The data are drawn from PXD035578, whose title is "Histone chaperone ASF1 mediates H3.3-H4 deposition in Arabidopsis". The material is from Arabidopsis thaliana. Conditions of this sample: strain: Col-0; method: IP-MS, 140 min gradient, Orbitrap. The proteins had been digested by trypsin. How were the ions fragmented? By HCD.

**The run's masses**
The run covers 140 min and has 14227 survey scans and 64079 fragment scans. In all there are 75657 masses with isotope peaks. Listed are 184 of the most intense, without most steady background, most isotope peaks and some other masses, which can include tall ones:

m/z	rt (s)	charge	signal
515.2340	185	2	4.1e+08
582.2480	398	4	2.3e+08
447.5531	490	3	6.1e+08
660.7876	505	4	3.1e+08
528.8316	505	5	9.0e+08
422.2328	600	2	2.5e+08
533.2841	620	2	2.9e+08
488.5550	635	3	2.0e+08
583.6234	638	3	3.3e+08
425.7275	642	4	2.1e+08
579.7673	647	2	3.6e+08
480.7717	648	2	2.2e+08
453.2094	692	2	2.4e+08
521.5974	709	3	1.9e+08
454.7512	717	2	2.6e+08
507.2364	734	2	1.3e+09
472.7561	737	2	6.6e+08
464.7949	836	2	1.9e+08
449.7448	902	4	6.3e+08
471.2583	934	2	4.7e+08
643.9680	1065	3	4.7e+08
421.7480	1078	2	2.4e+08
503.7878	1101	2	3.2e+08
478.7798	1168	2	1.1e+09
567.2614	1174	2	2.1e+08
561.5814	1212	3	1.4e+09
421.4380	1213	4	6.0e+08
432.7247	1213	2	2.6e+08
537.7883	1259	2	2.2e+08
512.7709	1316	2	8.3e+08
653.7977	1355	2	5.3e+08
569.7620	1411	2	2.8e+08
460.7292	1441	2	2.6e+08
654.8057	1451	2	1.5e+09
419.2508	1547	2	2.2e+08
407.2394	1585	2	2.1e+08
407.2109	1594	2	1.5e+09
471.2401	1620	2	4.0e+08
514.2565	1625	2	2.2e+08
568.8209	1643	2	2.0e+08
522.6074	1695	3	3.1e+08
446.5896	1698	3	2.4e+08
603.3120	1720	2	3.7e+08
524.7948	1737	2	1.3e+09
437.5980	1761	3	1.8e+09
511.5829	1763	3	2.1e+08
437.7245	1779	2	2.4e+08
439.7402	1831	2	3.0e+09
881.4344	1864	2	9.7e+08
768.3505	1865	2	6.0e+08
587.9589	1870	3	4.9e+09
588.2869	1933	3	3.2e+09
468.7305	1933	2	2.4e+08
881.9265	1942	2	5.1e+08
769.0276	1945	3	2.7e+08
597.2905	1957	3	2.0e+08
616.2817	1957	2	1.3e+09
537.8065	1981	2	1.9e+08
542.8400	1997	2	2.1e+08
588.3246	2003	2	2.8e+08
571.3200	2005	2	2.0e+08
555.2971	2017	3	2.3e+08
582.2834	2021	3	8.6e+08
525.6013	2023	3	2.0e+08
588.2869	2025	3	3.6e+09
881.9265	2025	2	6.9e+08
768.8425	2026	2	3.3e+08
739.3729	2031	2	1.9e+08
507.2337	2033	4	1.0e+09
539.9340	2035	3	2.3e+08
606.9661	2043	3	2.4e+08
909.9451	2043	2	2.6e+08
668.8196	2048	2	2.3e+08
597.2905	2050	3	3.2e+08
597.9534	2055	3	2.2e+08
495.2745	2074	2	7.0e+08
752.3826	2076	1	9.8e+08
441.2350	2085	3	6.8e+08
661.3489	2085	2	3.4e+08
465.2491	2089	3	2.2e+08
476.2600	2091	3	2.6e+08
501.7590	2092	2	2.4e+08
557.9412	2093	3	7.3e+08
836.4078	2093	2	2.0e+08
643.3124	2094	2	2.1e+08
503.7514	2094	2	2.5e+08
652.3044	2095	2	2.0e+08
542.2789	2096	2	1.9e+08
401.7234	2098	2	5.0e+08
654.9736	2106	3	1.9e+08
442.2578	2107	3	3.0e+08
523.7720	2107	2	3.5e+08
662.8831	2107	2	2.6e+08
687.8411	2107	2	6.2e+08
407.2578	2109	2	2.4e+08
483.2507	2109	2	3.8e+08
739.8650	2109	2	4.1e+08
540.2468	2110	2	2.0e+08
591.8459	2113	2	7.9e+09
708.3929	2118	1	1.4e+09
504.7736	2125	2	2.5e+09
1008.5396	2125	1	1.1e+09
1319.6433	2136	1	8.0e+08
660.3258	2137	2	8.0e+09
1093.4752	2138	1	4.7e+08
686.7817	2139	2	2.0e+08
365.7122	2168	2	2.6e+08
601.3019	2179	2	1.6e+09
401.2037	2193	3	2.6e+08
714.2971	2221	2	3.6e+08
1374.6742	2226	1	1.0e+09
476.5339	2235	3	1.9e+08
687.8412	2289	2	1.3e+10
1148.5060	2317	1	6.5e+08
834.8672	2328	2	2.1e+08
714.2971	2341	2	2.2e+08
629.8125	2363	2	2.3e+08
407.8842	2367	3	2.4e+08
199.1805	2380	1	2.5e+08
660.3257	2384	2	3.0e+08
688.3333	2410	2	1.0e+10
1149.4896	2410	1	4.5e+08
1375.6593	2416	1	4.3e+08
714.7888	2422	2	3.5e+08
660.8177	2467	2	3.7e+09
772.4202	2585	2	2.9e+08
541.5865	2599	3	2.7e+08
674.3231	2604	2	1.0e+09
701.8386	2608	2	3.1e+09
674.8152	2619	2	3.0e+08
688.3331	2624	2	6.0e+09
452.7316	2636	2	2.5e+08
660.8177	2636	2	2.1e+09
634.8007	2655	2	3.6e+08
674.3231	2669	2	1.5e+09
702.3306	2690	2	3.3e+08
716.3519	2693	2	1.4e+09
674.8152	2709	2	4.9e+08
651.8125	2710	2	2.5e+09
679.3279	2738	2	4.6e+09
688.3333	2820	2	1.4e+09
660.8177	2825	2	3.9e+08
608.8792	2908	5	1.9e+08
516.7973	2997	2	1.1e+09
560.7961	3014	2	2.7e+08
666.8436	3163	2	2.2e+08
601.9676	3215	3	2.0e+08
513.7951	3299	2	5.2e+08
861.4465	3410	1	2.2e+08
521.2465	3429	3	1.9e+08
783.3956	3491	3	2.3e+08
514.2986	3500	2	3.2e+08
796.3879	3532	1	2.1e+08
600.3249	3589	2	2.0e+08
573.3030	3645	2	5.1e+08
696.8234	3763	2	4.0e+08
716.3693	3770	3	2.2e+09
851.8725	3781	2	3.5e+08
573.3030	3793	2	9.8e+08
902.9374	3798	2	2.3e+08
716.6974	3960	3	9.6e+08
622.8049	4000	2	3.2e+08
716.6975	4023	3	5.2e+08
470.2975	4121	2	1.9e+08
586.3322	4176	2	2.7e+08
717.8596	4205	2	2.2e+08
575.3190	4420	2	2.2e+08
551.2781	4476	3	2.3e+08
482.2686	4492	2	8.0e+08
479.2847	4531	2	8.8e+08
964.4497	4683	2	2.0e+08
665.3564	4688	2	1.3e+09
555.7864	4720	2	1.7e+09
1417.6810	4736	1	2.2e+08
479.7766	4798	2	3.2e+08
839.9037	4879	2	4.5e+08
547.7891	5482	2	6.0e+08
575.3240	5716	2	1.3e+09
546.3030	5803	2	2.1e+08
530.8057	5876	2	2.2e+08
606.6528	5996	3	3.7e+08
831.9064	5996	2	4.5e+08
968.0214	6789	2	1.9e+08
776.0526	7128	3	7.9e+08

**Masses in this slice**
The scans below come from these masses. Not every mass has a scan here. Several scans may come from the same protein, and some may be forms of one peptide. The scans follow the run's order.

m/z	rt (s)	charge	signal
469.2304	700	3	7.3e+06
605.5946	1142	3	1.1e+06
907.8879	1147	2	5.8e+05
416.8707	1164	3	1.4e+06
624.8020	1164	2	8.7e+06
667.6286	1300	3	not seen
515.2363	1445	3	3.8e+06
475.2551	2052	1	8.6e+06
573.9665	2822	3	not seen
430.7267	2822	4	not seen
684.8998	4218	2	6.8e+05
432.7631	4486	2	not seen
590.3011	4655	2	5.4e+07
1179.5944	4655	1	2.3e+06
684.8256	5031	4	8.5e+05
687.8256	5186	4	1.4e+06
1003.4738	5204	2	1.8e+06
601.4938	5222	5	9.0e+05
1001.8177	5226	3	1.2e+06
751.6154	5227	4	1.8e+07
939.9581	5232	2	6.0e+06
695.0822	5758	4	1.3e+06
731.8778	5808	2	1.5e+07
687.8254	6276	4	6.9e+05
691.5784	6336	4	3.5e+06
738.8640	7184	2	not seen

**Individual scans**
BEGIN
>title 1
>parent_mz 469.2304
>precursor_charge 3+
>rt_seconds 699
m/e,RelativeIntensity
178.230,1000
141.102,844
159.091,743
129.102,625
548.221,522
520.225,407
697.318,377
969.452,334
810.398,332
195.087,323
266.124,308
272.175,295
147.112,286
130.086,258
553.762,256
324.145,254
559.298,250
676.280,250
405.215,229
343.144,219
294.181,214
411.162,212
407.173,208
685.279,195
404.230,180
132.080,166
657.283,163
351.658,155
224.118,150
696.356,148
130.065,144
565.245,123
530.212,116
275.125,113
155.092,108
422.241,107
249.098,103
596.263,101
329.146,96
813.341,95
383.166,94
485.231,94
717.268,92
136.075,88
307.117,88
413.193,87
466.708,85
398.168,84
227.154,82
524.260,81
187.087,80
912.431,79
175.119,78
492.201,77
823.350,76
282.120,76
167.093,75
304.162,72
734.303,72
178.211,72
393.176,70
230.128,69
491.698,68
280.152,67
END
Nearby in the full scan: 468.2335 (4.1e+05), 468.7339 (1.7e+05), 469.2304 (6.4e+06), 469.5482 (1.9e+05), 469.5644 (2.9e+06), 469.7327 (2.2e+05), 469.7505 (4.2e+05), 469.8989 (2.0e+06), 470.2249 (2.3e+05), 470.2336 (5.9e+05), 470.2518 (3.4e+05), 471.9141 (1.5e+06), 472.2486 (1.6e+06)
Match: IWHGSEHHQFK
How sure: very strong
Other candidates: none
What each peak is: 129.102: y1-H2O | 130.086: y1-NH3 | 147.112: y1 | 159.091: immonium W | 272.175: a2 | 280.152: y4²⁺ | 282.120: int(HGS) | 294.181: y2 | 404.230: y3-H2O | 405.215: y3-NH3 | 411.162: int(HGSE) | 413.193: int(HQF) | 422.241: y3 | 485.231: y8²⁺ | 553.762: y9²⁺ | 559.298: y4 | 696.356: y5 | 912.431: y7 | 969.452: y8

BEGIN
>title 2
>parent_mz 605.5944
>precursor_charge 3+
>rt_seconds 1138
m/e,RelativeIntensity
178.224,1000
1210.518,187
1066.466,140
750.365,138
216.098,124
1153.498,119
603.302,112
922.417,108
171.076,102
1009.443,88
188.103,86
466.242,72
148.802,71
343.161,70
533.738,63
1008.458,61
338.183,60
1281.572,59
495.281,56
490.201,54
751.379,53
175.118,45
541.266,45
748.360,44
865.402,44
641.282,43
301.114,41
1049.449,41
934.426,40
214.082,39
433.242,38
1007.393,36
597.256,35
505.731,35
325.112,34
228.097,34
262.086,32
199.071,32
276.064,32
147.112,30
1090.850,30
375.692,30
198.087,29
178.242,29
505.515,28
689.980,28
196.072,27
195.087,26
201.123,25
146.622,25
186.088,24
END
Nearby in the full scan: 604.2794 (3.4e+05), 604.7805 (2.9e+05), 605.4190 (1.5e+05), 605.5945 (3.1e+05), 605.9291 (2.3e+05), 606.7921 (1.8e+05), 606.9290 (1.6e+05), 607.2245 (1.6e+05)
Match: NTSGSSAGSGSGDFHQYR
How sure: very strong
Other candidates: none
What each peak is: 175.118: y1 | 188.103: a2 | 198.087: b2-H2O | 199.071: b2-NH3 | 216.098: b2 | 338.183: y2 | 375.692: y5²⁺ | 466.242: y3 | 533.738: y9²⁺ | 597.256: y11-NH3²⁺ | 603.302: y4 | 641.282: y12²⁺ | 750.365: y5 | 865.402: y6 | 922.417: y7 | 1009.443: y8 | 1049.449: y9-NH3 | 1066.466: y9 | 1153.498: y10 | 1210.518: y11 | 1281.572: y12

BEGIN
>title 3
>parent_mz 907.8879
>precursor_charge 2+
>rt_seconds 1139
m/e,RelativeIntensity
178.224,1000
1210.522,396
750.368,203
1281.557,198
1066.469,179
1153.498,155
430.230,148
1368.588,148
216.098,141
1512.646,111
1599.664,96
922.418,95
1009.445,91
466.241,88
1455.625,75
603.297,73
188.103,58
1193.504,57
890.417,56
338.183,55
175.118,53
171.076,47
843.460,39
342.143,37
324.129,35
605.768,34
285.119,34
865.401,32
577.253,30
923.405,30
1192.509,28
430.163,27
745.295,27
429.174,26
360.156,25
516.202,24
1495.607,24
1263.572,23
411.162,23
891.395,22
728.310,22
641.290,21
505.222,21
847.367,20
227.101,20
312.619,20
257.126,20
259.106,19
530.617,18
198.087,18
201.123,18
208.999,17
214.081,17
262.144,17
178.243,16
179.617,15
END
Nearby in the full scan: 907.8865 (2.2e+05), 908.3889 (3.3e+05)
The same neutral mass as scan 2, at another charge and at about the same time. The peaks in common include scan 2's y6, y7, y8, y9, y10, y11, y12 and y12²⁺.
Match: NTSGSSAGSGSGDFHQYR
How sure: very strong
Other candidates: none
What each peak is: 175.118: y1 | 188.103: a2 | 198.087: b2-H2O | 216.098: b2 | 285.119: b3-H2O | 338.183: y2 | 342.143: b4-H2O | 360.156: b4 | 429.174: b5-H2O | 430.163: b5-NH3 | 466.241: y3 | 516.202: b6-H2O | 577.253: y10²⁺ | 603.297: y4 | 605.768: y11²⁺ | 641.290: y12²⁺ | 728.310: y14²⁺ | 750.368: y5 | 865.401: y6 | 922.418: y7 | 1009.445: y8 | 1066.469: y9 | 1153.498: y10 | 1192.509: y11-H2O | 1193.504: y11-NH3 | 1210.522: y11 | 1281.557: y12 | 1368.588: y13 | 1455.625: y14 | 1495.607: y15-NH3 | 1512.646: y15 | 1599.664: y16

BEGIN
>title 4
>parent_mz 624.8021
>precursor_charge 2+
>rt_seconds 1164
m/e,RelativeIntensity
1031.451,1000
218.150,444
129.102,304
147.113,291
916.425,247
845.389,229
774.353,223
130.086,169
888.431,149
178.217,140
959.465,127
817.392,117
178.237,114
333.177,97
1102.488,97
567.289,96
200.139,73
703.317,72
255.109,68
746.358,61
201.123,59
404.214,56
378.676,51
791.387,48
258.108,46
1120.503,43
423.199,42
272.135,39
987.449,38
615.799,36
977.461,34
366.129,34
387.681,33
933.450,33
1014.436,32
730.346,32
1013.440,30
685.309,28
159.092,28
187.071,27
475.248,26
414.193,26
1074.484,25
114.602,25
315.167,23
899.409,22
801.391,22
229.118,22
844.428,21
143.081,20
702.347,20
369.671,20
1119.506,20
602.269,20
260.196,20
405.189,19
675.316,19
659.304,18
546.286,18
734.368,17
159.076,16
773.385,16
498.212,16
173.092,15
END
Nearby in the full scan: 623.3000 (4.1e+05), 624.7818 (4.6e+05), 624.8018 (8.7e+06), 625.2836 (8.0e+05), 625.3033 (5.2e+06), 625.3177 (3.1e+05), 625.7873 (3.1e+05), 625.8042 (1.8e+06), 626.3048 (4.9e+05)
Match: DRWGSTAAADAK
How sure: very strong
Other candidates: none
What each peak is: 129.102: y1-H2O | 130.086: y1-NH3 | 143.081: int(AA) | 147.113: y1 | 159.076: int(AD-CO) | 159.092: immonium W | 173.092: int(TA) | 187.071: int(AD) | 200.139: y2-H2O | 201.123: y2-NH3 | 218.150: y2 | 255.109: b2-NH3 | 258.108: int(AAD) | 272.135: b2 | 315.167: y3-H2O | 333.177: y3 | 378.676: b7-H2O²⁺ | 387.681: b7²⁺ | 404.214: y4 | 414.193: b8-H2O²⁺ | 423.199: b8²⁺ | 475.248: y5 | 498.212: b4-NH3 | 546.286: y6 | 567.289: y11²⁺ | 602.269: b5 | 615.799: precursor-H2O²⁺ | 675.316: a6 | 685.309: b6-H2O | 703.317: b6 | 734.368: y8 | 746.358: a7 | 773.385: y9-H2O | 774.353: b7 | 791.387: y9 | 817.392: a8 | 845.389: b8 | 888.431: a9 | 899.409: b9-NH3 | 916.425: b9 | 959.465: y10-H2O | 977.461: y10 | 1013.440: b10-H2O | 1014.436: b10-NH3 | 1031.451: b10 | 1102.488: b11

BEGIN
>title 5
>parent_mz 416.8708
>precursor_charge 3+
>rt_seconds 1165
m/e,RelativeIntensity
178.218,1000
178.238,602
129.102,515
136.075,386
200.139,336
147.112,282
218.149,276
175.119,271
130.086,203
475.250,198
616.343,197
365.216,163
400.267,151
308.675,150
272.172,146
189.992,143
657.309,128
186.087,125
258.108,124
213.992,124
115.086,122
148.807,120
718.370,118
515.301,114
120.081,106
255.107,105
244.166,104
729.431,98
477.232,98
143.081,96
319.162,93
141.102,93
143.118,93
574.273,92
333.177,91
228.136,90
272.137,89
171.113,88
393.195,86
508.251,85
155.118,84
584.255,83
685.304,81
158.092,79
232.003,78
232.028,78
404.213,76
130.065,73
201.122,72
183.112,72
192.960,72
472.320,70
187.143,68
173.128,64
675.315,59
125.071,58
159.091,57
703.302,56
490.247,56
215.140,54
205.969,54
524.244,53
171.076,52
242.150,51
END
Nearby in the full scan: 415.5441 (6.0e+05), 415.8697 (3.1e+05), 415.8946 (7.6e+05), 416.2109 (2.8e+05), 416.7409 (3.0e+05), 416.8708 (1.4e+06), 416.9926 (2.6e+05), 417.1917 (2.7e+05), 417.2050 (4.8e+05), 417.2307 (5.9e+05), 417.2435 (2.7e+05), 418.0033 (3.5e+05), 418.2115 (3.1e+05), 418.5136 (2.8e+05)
The same neutral mass as scan 4, in a different charge state and at about the same time. Shared peaks include scan 4's b2, y1, y2, y3, y4 and y5.
Match: DRWGSTAAADAK
How sure: very strong
Other candidates: none
What each peak is: 129.102: y1-H2O | 130.086: y1-NH3 | 147.112: y1 | 159.091: immonium W | 200.139: y2-H2O | 201.122: y2-NH3 | 218.149: y2 | 255.107: b2-NH3 | 272.137: b2 | 333.177: y3 | 404.213: y4 | 475.250: y5 | 584.255: b5-H2O | 685.304: b6-H2O

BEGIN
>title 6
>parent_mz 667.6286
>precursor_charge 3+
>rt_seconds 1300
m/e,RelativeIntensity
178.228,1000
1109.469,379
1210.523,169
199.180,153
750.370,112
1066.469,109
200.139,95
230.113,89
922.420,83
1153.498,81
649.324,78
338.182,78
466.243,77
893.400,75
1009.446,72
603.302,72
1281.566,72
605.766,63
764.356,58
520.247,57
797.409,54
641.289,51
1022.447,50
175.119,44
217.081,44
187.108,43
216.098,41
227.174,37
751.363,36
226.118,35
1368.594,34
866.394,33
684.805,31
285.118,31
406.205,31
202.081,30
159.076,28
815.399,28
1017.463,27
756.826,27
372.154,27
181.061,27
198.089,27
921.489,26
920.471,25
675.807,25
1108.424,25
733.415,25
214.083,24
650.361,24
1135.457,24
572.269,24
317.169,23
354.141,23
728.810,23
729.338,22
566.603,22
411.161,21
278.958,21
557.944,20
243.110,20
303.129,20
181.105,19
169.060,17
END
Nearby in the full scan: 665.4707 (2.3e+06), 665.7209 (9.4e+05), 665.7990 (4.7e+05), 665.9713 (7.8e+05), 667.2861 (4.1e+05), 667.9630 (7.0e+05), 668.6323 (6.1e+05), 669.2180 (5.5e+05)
Relative to scan 2, the neutral mass is about 186.10 Da heavier. The peaks in common include that scan's y5, y7, y8, y9, y10, y11, y12 and y12²⁺.
Match: VSNTSGSSAGSGSGDFHQYR
How sure: very strong
Other candidates: none
What each peak is: 175.119: y1 | 187.108: b2 | 198.089: int(SAG-H2O) | 202.081: int(GSG) | 216.098: int(SAG) | 285.118: int(SNT-H2O) | 303.129: int(SNT) | 338.182: y2 | 466.243: y3 | 603.302: y4 | 605.766: y11²⁺ | 641.289: y12²⁺ | 684.805: y13²⁺ | 750.370: y5 | 756.826: y15²⁺ | 922.420: y7 | 1009.446: y8 | 1066.469: y9 | 1153.498: y10 | 1210.523: y11 | 1281.566: y12 | 1368.594: y13

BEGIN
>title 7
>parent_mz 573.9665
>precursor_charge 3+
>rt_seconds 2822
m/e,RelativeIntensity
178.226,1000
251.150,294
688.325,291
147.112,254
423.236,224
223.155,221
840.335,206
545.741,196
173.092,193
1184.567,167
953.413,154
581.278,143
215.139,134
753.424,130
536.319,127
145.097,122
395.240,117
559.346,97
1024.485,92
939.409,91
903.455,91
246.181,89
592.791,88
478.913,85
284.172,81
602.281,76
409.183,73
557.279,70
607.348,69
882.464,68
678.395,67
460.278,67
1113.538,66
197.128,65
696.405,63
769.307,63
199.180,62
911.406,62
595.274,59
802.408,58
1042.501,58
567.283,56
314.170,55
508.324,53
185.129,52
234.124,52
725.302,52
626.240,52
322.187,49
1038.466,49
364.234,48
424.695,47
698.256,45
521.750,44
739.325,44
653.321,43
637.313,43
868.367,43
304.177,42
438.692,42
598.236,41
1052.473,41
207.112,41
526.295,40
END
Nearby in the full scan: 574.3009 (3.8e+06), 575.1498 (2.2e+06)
Match: TALHIAAC[Carbamidomethyl]EGHVDVVK
How sure: very strong
Other candidates: none
What each peak is: 145.097: a2 | 147.112: y1 | 173.092: b2 | 246.181: y2 | 314.170: int(VDV) | 322.187: int(ALH) | 364.234: int(LHI) | 395.240: a4 | 409.183: int(GHVD) | 423.236: b4 | 460.278: y4 | 478.913: y13³⁺ | 508.324: a5 | 521.750: y9²⁺ | 536.319: b5 | 557.279: y10²⁺ | 559.346: y5 | 581.278: b11²⁺ | 592.791: y11²⁺ | 678.395: b7 | 688.325: b13²⁺ | 696.405: y6 | 753.424: y7 | 882.464: y8 | 1024.485: b10 | 1042.501: y9 | 1113.538: y10 | 1184.567: y11

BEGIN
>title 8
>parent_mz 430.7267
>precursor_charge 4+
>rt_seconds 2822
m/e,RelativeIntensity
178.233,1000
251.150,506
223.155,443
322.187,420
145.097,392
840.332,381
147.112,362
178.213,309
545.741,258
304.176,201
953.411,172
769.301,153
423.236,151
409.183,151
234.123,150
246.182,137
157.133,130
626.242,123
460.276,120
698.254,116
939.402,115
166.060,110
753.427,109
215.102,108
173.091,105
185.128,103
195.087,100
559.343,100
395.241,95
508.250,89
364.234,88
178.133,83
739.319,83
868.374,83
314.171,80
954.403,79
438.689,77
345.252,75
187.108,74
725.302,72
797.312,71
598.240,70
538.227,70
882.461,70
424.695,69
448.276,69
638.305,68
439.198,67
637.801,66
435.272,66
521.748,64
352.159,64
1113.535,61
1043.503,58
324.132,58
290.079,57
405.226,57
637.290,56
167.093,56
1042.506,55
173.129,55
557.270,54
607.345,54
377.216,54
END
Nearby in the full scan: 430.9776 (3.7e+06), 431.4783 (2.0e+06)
The same neutral mass as scan 7, at another charge and at about the same time. Recurring here: scan 7's y4, y5, y7, y8, y9, y9²⁺, y10 and y10²⁺.
Match: TALHIAAC[Carbamidomethyl]EGHVDVVK
How sure: very strong
Other candidates: none
What each peak is: 145.097: a2 | 147.112: y1 | 173.091: b2 | 173.129: y3²⁺ | 246.182: y2 | 304.176: b6²⁺ | 314.171: int(VDV) | 322.187: int(ALH) | 324.132: int(EGH) | 345.252: y3 | 352.159: int(HVD) | 364.234: int(LHI) | 377.216: y7²⁺ | 395.241: a4 | 405.226: b4-H2O | 409.183: int(GHVD) | 423.236: b4 | 435.272: int(ALHI) | 460.276: y4 | 521.748: y9²⁺ | 557.270: y10²⁺ | 559.343: y5 | 607.345: b6 | 753.427: y7 | 882.461: y8 | 1042.506: y9 | 1043.503: y9 M+1 | 1113.535: y10

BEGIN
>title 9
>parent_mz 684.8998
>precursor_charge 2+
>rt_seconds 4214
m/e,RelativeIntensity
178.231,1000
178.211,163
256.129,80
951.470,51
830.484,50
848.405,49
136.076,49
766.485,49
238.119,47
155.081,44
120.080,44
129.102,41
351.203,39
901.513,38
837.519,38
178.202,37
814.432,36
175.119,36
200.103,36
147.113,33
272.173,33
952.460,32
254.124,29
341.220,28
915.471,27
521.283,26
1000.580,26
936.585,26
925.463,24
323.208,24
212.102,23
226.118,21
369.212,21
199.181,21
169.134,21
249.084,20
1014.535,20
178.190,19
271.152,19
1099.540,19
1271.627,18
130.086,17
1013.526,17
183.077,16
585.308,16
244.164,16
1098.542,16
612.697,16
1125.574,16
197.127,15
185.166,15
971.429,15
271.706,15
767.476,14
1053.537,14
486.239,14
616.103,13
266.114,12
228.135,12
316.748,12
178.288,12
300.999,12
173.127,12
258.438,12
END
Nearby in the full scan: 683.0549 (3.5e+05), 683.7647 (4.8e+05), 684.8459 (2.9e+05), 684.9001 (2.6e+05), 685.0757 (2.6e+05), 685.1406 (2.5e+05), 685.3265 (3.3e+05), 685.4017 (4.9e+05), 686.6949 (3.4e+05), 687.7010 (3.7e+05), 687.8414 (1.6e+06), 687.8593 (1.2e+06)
Match: PGTIVAPM[Oxidation]AGLVVK
How sure: strong
Other candidates: none
What each peak is: 129.102: y1-H2O | 130.086: y1-NH3 | 147.113: y1 | 155.081: b2 | 228.135: a3 | 238.119: b3-H2O | 256.129: b3 | 341.220: a4 | 351.203: b4-H2O | 369.212: b4 | 766.485: y8-CH4SO | 830.484: y8 | 837.519: y9-CH4SO | 901.513: y9 | 936.585: y10-CH4SO | 1000.580: y10

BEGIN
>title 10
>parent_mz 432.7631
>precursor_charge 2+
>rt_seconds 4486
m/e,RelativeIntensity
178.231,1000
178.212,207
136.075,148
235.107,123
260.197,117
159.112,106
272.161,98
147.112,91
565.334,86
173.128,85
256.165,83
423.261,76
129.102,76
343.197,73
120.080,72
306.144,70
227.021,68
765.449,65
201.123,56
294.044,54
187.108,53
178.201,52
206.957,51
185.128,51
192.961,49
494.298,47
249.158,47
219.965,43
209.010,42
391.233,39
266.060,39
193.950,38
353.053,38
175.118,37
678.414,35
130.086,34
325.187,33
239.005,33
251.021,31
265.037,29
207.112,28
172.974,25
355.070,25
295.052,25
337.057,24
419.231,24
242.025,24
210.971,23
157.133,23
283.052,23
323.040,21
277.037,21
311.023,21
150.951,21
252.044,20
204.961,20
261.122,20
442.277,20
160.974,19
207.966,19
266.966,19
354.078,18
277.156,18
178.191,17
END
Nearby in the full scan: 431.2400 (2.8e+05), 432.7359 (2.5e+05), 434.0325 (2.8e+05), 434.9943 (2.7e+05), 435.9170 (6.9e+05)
Match: VSLAAYLK
How sure: very strong
Other candidates: none
What each peak is: 129.102: y1-H2O | 130.086: y1-NH3 | 136.075: immonium Y | 147.112: y1 | 159.112: a2 | 187.108: b2 | 256.165: int(LAA) | 260.197: y2 | 272.161: int(SLA) | 306.144: int(AAY) | 343.197: int(SLAA) | 419.231: int(LAAY) | 423.261: y3 | 494.298: y4 | 565.334: y5 | 678.414: y6 | 765.449: y7

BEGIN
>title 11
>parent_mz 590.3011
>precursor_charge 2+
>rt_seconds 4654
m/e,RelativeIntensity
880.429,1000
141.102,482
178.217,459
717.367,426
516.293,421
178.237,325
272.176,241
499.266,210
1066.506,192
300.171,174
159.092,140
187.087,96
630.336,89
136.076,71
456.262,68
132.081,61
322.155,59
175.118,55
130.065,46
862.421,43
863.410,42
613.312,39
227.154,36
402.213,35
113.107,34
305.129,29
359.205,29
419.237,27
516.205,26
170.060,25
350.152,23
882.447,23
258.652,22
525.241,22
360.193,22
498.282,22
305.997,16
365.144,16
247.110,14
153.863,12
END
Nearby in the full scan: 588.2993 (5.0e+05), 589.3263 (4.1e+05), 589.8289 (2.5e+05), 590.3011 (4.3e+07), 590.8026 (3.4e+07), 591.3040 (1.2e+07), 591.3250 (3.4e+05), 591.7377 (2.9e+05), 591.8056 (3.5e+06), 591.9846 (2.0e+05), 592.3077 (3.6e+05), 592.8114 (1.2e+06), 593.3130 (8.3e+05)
Match: IWYSNPPFR
How sure: very strong
Other candidates: none
What each peak is: 136.076: immonium Y | 159.092: immonium W | 175.118: y1 | 258.652: y4²⁺ | 272.176: a2 | 300.171: b2 | 322.155: int(WY-CO) | 350.152: int(WY) | 365.144: int(YSN) | 402.213: y3-NH3 | 419.237: y3 | 498.282: y4-H2O | 499.266: y4-NH3 | 516.293: y4 | 525.241: y8-NH3²⁺ | 613.312: y5-NH3 | 630.336: y5 | 717.367: y6 | 862.421: y7-H2O | 863.410: y7-NH3 | 880.429: y7 | 1066.506: y8

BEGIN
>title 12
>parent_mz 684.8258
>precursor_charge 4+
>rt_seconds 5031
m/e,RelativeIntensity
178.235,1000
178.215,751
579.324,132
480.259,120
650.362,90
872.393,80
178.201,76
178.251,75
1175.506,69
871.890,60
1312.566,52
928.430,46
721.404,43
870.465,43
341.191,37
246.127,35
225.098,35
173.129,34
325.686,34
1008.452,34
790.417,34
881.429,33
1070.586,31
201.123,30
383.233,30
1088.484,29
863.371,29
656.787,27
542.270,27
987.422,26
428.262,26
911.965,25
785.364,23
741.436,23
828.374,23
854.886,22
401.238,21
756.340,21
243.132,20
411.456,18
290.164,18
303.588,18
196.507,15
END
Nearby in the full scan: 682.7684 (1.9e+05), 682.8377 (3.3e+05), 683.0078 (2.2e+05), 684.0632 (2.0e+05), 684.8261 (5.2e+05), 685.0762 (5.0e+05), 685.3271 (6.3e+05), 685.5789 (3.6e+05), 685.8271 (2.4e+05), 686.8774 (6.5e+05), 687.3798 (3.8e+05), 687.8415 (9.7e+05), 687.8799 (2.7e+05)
Match: HSAALVAAC[Carbamidomethyl]ISTIEHSTW[Oxidation]NESNHGK
How sure: strong
Other candidates: none
What each peak is: 225.098: b2 | 290.164: b6²⁺ | 325.686: b7²⁺ | 341.191: y3 | 480.259: b5 | 542.270: y5 | 579.324: b6 | 650.362: b7 | 656.787: y11²⁺ | 721.404: b8 | 785.364: y7 | 828.374: y14²⁺ | 863.371: y15-NH3²⁺ | 871.890: y15²⁺ | 872.393: y15²⁺ M+1 | 881.429: b9 | 928.430: y16²⁺ | 987.422: y8 | 1008.452: y17²⁺ | 1088.484: y9 | 1175.506: y10 | 1312.566: y11

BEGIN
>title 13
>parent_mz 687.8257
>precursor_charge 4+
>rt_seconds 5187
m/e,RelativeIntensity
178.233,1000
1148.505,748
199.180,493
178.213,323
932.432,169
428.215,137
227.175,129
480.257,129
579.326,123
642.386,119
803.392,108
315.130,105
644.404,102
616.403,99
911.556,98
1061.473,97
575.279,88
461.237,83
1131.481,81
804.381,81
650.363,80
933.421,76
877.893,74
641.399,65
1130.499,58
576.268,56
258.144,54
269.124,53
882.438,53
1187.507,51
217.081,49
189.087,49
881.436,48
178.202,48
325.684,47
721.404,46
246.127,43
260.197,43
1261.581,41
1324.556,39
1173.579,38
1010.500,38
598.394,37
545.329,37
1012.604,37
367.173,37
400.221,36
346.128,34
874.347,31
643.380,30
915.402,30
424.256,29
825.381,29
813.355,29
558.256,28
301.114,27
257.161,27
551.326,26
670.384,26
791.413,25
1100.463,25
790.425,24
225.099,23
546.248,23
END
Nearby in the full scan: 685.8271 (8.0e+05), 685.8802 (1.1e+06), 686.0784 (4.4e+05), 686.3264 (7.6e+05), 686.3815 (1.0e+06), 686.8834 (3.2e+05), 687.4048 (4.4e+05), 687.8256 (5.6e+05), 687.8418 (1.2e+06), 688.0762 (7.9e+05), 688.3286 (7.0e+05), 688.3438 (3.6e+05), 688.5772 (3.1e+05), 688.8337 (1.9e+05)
Match: HSAALVAAC[Carbamidomethyl]ISTIEHSTWNES[Formyl]NHGK
How sure: very weak
Other candidates: none
What each peak is: 225.099: b2 | 325.684: b7²⁺ | 367.173: b4 | 480.257: b5 | 579.326: b6 | 650.363: b7 | 721.404: b8 | 813.355: y7 | 825.381: y14-H2O²⁺ | 877.893: y15²⁺ | 881.436: b9 | 882.438: b9 M+1 | 1100.463: y9 | 1187.507: y10 | 1324.556: y11

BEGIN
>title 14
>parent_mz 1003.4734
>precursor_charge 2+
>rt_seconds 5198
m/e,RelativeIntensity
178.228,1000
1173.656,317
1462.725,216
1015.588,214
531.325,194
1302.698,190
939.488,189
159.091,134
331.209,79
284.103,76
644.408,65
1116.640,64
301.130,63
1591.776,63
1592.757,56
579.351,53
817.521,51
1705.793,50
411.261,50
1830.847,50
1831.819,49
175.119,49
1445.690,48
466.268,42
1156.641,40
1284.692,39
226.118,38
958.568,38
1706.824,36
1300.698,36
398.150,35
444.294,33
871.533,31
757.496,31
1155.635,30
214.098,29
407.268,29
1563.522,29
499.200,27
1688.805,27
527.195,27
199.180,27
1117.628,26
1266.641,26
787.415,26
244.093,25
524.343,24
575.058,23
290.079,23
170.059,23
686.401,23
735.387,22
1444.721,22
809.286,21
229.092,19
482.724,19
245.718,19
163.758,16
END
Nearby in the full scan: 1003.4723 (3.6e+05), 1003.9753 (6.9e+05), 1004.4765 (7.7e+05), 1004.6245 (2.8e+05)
Match: WNNEC[Carbamidomethyl]EGTGSNLISLGVR
How sure: very strong
Other candidates: none
What each peak is: 159.091: immonium W | 175.119: y1 | 229.092: int(NN) | 244.093: int(NE) | 284.103: b2-NH3 | 290.079: int(EC[Carbamidomethyl]) | 301.130: b2 | 331.209: y3 | 398.150: b3-NH3 | 444.294: y4 | 527.195: b4-NH3 | 531.325: y5 | 644.408: y6 | 757.496: y7 | 871.533: y8 | 958.568: y9 | 1015.588: y10 | 1116.640: y11 | 1155.635: y12-H2O | 1156.641: y12-NH3 | 1173.656: y12 | 1284.692: y13-H2O | 1302.698: y13 | 1444.721: y14-H2O | 1445.690: y14-NH3 | 1462.725: y14 | 1591.776: y15 | 1688.805: y16-NH3 | 1831.819: b17

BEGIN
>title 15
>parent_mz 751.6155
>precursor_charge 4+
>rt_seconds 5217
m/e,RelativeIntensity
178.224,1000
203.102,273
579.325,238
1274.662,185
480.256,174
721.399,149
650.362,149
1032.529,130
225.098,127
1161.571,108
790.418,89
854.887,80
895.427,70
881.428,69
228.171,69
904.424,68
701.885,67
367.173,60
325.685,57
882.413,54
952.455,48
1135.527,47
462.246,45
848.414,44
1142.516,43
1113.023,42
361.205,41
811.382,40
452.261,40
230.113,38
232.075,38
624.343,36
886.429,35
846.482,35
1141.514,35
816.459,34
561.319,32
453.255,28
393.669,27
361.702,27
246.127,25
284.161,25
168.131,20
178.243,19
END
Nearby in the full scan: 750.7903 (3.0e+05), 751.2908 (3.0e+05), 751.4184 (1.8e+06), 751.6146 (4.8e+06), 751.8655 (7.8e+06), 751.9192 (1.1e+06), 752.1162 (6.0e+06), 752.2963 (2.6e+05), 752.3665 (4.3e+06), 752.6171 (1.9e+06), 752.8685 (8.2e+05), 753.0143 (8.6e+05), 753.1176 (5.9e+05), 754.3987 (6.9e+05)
Compared with scan 12, the neutral mass is about 267.16 Da heavier. The peaks in common include scan 12's b2, b5, b6, b7, b7²⁺, b8 and b9.
Match: HSAALVAAC[Carbamidomethyl]ISTIEHSTWNESNHGKVPS
How sure: strong
Other candidates: none
What each peak is: 203.102: y2 | 225.098: b2 | 230.113: int(SAA) | 284.161: y3-H2O | 325.685: b7²⁺ | 361.205: b8²⁺ | 367.173: b4 | 452.261: a5 | 462.246: b5-H2O | 480.256: b5 | 561.319: b6-H2O | 579.325: b6 | 624.343: y6 | 650.362: b7 | 721.399: b8 | 854.887: y15²⁺ | 881.428: b9

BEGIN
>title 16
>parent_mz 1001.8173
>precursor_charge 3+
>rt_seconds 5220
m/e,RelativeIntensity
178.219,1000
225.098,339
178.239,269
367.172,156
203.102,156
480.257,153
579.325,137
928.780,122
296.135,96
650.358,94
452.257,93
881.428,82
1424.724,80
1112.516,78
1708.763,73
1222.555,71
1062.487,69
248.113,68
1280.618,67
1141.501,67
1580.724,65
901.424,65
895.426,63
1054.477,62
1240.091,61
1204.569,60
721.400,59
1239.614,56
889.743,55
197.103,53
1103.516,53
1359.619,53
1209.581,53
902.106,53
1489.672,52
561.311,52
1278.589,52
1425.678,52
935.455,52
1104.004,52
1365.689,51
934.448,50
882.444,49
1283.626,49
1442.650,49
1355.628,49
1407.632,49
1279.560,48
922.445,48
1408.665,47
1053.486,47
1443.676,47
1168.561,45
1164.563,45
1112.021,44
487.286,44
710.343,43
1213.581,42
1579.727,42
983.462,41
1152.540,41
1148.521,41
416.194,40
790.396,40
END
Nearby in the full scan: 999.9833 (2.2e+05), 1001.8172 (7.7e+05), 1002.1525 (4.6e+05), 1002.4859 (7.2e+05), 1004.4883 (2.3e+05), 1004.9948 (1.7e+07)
The same neutral mass as scan 15, at another charge and at about the same time. Recurring here: scan 15's b2, b4, b5, b6, b7, b8, b9 and y2.
Match: HSAALVAAC[Carbamidomethyl]ISTIEHSTWNESNHGKVPS
How sure: very strong
Other candidates: none
What each peak is: 197.103: a2 | 203.102: y2 | 225.098: b2 | 296.135: b3 | 367.172: b4 | 416.194: int(AAC[Carbamidomethyl]I) | 480.257: b5 | 487.286: y5 | 561.311: b6-H2O | 579.325: b6 | 650.358: b7 | 721.400: b8 | 881.428: b9 | 1053.486: y19-NH3²⁺ | 1164.563: b12-H2O | 1278.589: b24-H2O²⁺ | 1355.628: y12 | 1424.724: b14 | 1442.650: y13 | 1579.727: y14 | 1580.724: y14 M+1 | 1708.763: y15

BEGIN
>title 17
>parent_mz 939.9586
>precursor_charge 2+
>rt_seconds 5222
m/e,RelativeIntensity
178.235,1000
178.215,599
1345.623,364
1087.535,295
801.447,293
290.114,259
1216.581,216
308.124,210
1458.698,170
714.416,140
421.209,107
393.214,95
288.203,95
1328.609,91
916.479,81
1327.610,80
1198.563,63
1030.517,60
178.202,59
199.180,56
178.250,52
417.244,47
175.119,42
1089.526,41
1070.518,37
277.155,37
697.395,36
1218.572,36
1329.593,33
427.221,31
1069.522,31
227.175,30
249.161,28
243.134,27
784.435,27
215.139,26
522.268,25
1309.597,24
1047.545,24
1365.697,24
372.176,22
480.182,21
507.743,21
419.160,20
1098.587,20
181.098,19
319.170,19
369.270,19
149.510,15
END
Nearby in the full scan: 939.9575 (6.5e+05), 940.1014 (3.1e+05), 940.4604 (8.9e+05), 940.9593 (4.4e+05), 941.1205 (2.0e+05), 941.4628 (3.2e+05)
Match: GSYLIEEGNDSPSLELR
How sure: very strong
Other candidates: none
What each peak is: 175.119: y1 | 199.180: int(LI-CO) | 215.139: int(IE-CO) | 227.175: int(LI) | 243.134: int(IE) | 249.161: int(YL-CO) | 277.155: int(YL) | 288.203: y2 | 290.114: b3-H2O | 308.124: b3 | 372.176: int(IEE) | 393.214: a4 | 417.244: y3 | 421.209: b4 | 427.221: int(PSLE) | 697.395: y6-NH3 | 714.416: y6 | 801.447: y7 | 916.479: y8 | 1030.517: y9 | 1069.522: y10-H2O | 1070.518: y10-NH3 | 1087.535: y10 | 1198.563: y11-H2O | 1216.581: y11 | 1327.610: y12-H2O | 1328.609: y12-NH3 | 1345.623: y12 | 1458.698: y13

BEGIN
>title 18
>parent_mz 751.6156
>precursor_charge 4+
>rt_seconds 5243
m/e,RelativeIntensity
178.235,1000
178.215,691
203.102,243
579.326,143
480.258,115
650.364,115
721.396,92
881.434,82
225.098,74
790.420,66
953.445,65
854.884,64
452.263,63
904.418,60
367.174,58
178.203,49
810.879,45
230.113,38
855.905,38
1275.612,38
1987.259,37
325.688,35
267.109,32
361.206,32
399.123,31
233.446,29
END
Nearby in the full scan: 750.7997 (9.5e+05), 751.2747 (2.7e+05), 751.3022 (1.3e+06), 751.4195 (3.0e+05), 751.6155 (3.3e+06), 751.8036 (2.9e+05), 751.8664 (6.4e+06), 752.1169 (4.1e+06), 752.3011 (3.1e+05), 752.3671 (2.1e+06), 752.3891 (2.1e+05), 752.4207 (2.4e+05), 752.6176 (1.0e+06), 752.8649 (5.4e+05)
The same precursor as scan 15 and at about the same time. Shared peaks include scan 15's b6, b7, b7²⁺, b8, b8²⁺, b9, y2 and y15²⁺.
Match: HSAALVAAC[Carbamidomethyl]ISTIEHSTWNESNHGKVPS
How sure: strong
Other candidates: none
What each peak is: 203.102: y2 | 225.098: b2 | 230.113: int(SAA) | 325.688: b7²⁺ | 361.206: b8²⁺ | 367.174: b4 | 452.263: a5 | 480.258: b5 | 579.326: b6 | 650.364: b7 | 721.396: b8 | 854.884: y15²⁺ | 881.434: b9 | 953.445: y17-NH3²⁺

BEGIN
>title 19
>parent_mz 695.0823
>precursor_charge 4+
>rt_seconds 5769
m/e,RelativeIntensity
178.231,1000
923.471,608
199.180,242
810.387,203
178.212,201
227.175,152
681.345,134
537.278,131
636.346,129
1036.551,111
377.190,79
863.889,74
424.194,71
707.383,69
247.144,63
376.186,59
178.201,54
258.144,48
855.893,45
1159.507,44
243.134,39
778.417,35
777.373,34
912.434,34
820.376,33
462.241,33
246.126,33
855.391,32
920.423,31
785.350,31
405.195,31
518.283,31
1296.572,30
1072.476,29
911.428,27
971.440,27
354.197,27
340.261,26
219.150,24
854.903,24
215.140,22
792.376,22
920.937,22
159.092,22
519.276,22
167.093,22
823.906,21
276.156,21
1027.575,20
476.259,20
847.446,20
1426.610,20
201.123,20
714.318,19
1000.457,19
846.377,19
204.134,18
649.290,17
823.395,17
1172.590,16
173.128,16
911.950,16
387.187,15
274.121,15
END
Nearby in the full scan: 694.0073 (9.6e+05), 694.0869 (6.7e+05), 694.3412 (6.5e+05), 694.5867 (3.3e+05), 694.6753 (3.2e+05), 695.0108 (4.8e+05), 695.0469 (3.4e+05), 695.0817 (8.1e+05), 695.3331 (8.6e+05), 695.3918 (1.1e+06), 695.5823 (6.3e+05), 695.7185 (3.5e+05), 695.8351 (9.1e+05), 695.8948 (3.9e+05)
Match: [Carbamidomethyl]-HSAALVAAC[Carbamidomethyl]ISTIEHSTWNESNHGK
How sure: weak
Other candidates: H[Carbamidomethyl]SAALVAAC[Carbamidomethyl]ISTIEHSTWNESNHGK (very weak)
What each peak is (top candidate): 159.092: immonium W | 167.093: a1 | 204.134: y2 | 354.197: b7²⁺ | 424.194: b4 | 519.276: b5-H2O | 537.278: b5 | 636.346: b6 | 707.383: b7 | 778.417: b8 | 785.350: y7 | 820.376: y14²⁺ | 854.903: y15-H2O²⁺ | 855.391: y15-NH3²⁺ | 855.893: y15-NH3²⁺ M+1 | 863.889: y15²⁺ | 911.428: y16-H2O²⁺ | 920.423: y16²⁺ | 971.440: y8 | 1000.457: y17²⁺ | 1072.476: y9 | 1159.507: y10 | 1296.572: y11

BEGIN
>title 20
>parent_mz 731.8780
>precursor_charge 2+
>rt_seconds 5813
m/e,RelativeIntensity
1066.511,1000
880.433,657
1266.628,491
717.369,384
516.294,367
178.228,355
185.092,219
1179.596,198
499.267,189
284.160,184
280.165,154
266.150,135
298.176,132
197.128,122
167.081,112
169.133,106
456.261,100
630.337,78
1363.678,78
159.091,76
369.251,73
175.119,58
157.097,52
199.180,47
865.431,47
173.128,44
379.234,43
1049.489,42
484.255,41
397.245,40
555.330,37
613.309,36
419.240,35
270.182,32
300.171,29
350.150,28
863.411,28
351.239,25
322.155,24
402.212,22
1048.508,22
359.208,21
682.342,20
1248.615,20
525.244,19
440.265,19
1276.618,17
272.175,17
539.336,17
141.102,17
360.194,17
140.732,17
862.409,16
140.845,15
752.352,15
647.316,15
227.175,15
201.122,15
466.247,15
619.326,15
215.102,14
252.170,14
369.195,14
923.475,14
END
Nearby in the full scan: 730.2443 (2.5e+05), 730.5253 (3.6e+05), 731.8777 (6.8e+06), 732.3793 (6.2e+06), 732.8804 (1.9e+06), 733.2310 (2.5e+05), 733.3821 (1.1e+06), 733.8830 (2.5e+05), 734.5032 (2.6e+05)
Against scan 11, this peptide measures about 283.15 Da heavier. Recurring here: that scan's y1, y3, y4, y5, y6, y7 and y8.
Match: VPSIWYSNPPFR
How sure: very strong
Other candidates: none
What each peak is: 157.097: int(PS-CO) | 159.091: immonium W | 167.081: int(PS-H2O) | 169.133: a2 | 173.128: int(SI-CO) | 175.119: y1 | 185.092: int(PS) | 197.128: b2 | 201.122: int(SI) | 266.150: b3-H2O | 272.175: int(IW-CO) | 280.165: int(PSI-H2O) | 284.160: b3 | 298.176: int(PSI) | 300.171: int(IW) | 322.155: int(WY-CO) | 350.150: int(WY) | 369.251: a4 | 379.234: b4-H2O | 397.245: b4 | 402.212: y3-NH3 | 419.240: y3 | 484.255: int(PSIW) | 499.267: y4-NH3 | 516.294: y4 | 525.244: y8-NH3²⁺ | 613.309: y5-NH3 | 630.337: y5 | 647.316: int(PSIWY) | 682.342: y11²⁺ | 717.369: y6 | 863.411: y7-NH3 | 880.433: y7 | 1048.508: y8-H2O | 1049.489: y8-NH3 | 1066.511: y8 | 1179.596: y9 | 1248.615: y10-H2O | 1266.628: y10 | 1363.678: y11

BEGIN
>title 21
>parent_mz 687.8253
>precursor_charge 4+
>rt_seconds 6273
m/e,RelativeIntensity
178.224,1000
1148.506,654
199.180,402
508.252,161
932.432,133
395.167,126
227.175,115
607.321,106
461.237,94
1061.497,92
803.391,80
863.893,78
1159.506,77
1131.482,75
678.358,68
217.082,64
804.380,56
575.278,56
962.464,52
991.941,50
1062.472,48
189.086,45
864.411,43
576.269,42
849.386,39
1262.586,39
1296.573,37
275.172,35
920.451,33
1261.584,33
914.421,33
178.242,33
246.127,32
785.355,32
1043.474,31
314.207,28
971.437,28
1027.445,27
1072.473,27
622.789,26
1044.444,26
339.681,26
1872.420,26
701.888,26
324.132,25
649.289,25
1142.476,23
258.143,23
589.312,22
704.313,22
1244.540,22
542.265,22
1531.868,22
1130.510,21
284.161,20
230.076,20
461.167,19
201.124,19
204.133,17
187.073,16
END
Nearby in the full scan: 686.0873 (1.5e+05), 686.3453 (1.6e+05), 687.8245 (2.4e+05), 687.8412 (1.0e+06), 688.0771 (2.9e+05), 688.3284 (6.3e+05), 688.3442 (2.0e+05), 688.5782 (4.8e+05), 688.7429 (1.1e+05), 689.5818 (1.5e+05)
Match: HS[Formyl]AALVAAC[Carbamidomethyl]ISTIEHSTWNESNHGK
How sure: weak
Other candidates: [Formyl]-HSAALVAAC[Carbamidomethyl]ISTIEHSTWNESNHGK (very weak)
What each peak is (top candidate): 204.133: y2 | 324.132: b3 | 339.681: b7²⁺ | 395.167: b4 | 508.252: b5 | 542.265: y5 | 576.269: y15³⁺ | 589.312: b6-H2O | 607.321: b6 | 678.358: b7 | 704.313: y12-H2O²⁺ | 785.355: y7 | 863.893: y15²⁺ | 920.451: y16²⁺ | 971.437: y8 | 991.941: y17-NH3²⁺ | 1027.445: y18-NH3²⁺ | 1062.472: y19-H2O²⁺ | 1072.473: y9 | 1142.476: y10-NH3 | 1159.506: y10 | 1296.573: y11

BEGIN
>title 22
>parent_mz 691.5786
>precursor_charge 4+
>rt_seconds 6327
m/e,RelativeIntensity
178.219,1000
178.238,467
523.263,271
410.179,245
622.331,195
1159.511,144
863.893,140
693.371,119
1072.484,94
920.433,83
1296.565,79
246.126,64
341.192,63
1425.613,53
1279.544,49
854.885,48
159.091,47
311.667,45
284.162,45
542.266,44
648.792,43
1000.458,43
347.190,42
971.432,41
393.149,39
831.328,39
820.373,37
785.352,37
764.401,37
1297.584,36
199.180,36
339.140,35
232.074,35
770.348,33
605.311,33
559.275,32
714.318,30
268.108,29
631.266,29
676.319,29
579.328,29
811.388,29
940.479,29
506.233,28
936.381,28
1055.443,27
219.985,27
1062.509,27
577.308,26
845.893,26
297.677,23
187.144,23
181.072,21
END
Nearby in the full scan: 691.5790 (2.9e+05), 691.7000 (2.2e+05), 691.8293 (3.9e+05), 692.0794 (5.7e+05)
Relative to scan 12, the neutral mass is about 27.01 Da heavier. The peaks in common include scan 12's y3, y5 and y7.
Match: [Carbamyl]-HSAALVAAC[Carbamidomethyl]ISTIEHSTWNESNHGK
How sure: strong
Other candidates: none
What each peak is: 159.091: immonium W | 181.072: b1 | 232.074: int(AC[Carbamidomethyl]) | 268.108: b2 | 311.667: b6²⁺ | 339.140: b3 | 341.192: y3 | 347.190: b7²⁺ | 410.179: b4 | 523.263: b5 | 542.266: y5 | 622.331: b6 | 648.792: y11²⁺ | 693.371: b7 | 764.401: b8 | 770.348: b21³⁺ | 785.352: y7 | 820.373: y14²⁺ | 854.885: y15-H2O²⁺ | 863.893: y15²⁺ | 920.433: y16²⁺ | 971.432: y8 | 1000.458: y17²⁺ | 1055.443: y9-NH3 | 1072.484: y9 | 1159.511: y10 | 1279.544: y11-NH3 | 1296.565: y11 | 1425.613: y12

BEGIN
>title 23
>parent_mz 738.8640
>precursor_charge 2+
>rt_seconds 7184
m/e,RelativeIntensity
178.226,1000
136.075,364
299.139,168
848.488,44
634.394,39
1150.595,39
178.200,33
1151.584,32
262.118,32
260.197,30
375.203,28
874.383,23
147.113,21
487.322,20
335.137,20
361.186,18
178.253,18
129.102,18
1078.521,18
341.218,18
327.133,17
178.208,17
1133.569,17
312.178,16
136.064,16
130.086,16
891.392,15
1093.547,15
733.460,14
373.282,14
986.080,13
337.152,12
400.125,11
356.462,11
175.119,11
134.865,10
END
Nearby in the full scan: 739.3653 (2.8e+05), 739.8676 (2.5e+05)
Match: YYGNMDVFNILK
How sure: very strong
Other candidates: none
What each peak is: 129.102: y1-H2O | 130.086: y1-NH3 | 136.075: immonium Y | 147.113: y1 | 260.197: y2 | 299.139: a2 | 327.133: b2 | 335.137: int(YGN) | 341.218: int(NIL) | 361.186: int(VFN) | 373.282: y3 | 375.203: int(FNI) | 487.322: y4 | 634.394: y5 | 733.460: y6 | 848.488: y7 | 1133.569: y10-NH3 | 1150.595: y10

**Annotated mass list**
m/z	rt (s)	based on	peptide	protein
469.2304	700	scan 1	IWHGSEHHQFK	MCCA
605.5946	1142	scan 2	NTSGSSAGSGSGDFHQYR	hypothetical protein (A0A7G2ECG8)
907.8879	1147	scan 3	NTSGSSAGSGSGDFHQYR	hypothetical protein (A0A7G2ECG8)
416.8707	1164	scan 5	DRWGSTAAADAK	Uncharacterized protein At2g31800 (Q9SKC0)
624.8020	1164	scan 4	DRWGSTAAADAK	Uncharacterized protein At2g31800 (Q9SKC0)
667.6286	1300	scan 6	VSNTSGSSAGSGSGDFHQYR	hypothetical protein (A0A7G2ECG8)
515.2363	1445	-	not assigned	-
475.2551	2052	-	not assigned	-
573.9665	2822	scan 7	TALHIAAC[Carbamidomethyl]EGHVDVVK	Uncharacterized protein At2g31800 (Q9SKC0)
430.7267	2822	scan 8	TALHIAAC[Carbamidomethyl]EGHVDVVK	Uncharacterized protein At2g31800 (Q9SKC0)
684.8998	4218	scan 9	PGTIVAPM[Oxidation]AGLVVK	MCCA
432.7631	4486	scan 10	VSLAAYLK	MCCA
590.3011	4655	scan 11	IWYSNPPFR	MCCA
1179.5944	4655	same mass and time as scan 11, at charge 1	IWYSNPPFR	MCCA
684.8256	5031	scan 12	HSAALVAAC[Carbamidomethyl]ISTIEHSTW[Oxidation]NESNHGK	MCCA
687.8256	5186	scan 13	HSAALVAAC[Carbamidomethyl]ISTIEHSTWNES[Formyl]NHGK (only a guess)	MCCA, if the peptide is right
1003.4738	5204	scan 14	WNNEC[Carbamidomethyl]EGTGSNLISLGVR	MCCA
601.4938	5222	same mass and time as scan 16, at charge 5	HSAALVAAC[Carbamidomethyl]ISTIEHSTWNESNHGKVPS	MCCA
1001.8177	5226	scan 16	HSAALVAAC[Carbamidomethyl]ISTIEHSTWNESNHGKVPS	MCCA
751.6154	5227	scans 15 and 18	HSAALVAAC[Carbamidomethyl]ISTIEHSTWNESNHGKVPS	MCCA
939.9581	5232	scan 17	GSYLIEEGNDSPSLELR	MCCA
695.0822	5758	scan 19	[Carbamidomethyl]-HSAALVAAC[Carbamidomethyl]ISTIEHSTWNESNHGK (only a guess)	MCCA, if the peptide is right
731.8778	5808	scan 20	VPSIWYSNPPFR	MCCA
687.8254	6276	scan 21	HS[Formyl]AALVAAC[Carbamidomethyl]ISTIEHSTWNESNHGK (site uncertain)	MCCA
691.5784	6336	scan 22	[Carbamyl]-HSAALVAAC[Carbamidomethyl]ISTIEHSTWNESNHGK	MCCA
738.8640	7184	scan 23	YYGNMDVFNILK	Uncharacterized protein At2g31800 (Q9SKC0)

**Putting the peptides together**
- Scans 1, 9, 10, 11, 12, 14, 15, 16, 17, 18, 20, 21 and 22: 9 peptides of Methylcrotonoyl-CoA carboxylase subunit alpha, mitochondrial (MCCA, Q42523). These scans cover residues 505-541, 554-571, 576-592, 612-619, 627-637 and 664-677 of its 734 residues. Scans 13 and 19 may belong here too.
- Scans 2, 3 and 6: 2 peptides of hypothetical protein (AT9943_LOCUS6782, A0A7G2ECG8). These scans cover residues 67-86 of its 194 residues.
- Scans 4, 5, 7, 8 and 23: 3 peptides of Uncharacterized protein At2g31800 (At2g31800, Q9SKC0). These scans cover residues 110-125 and 138-161 of its 489 residues.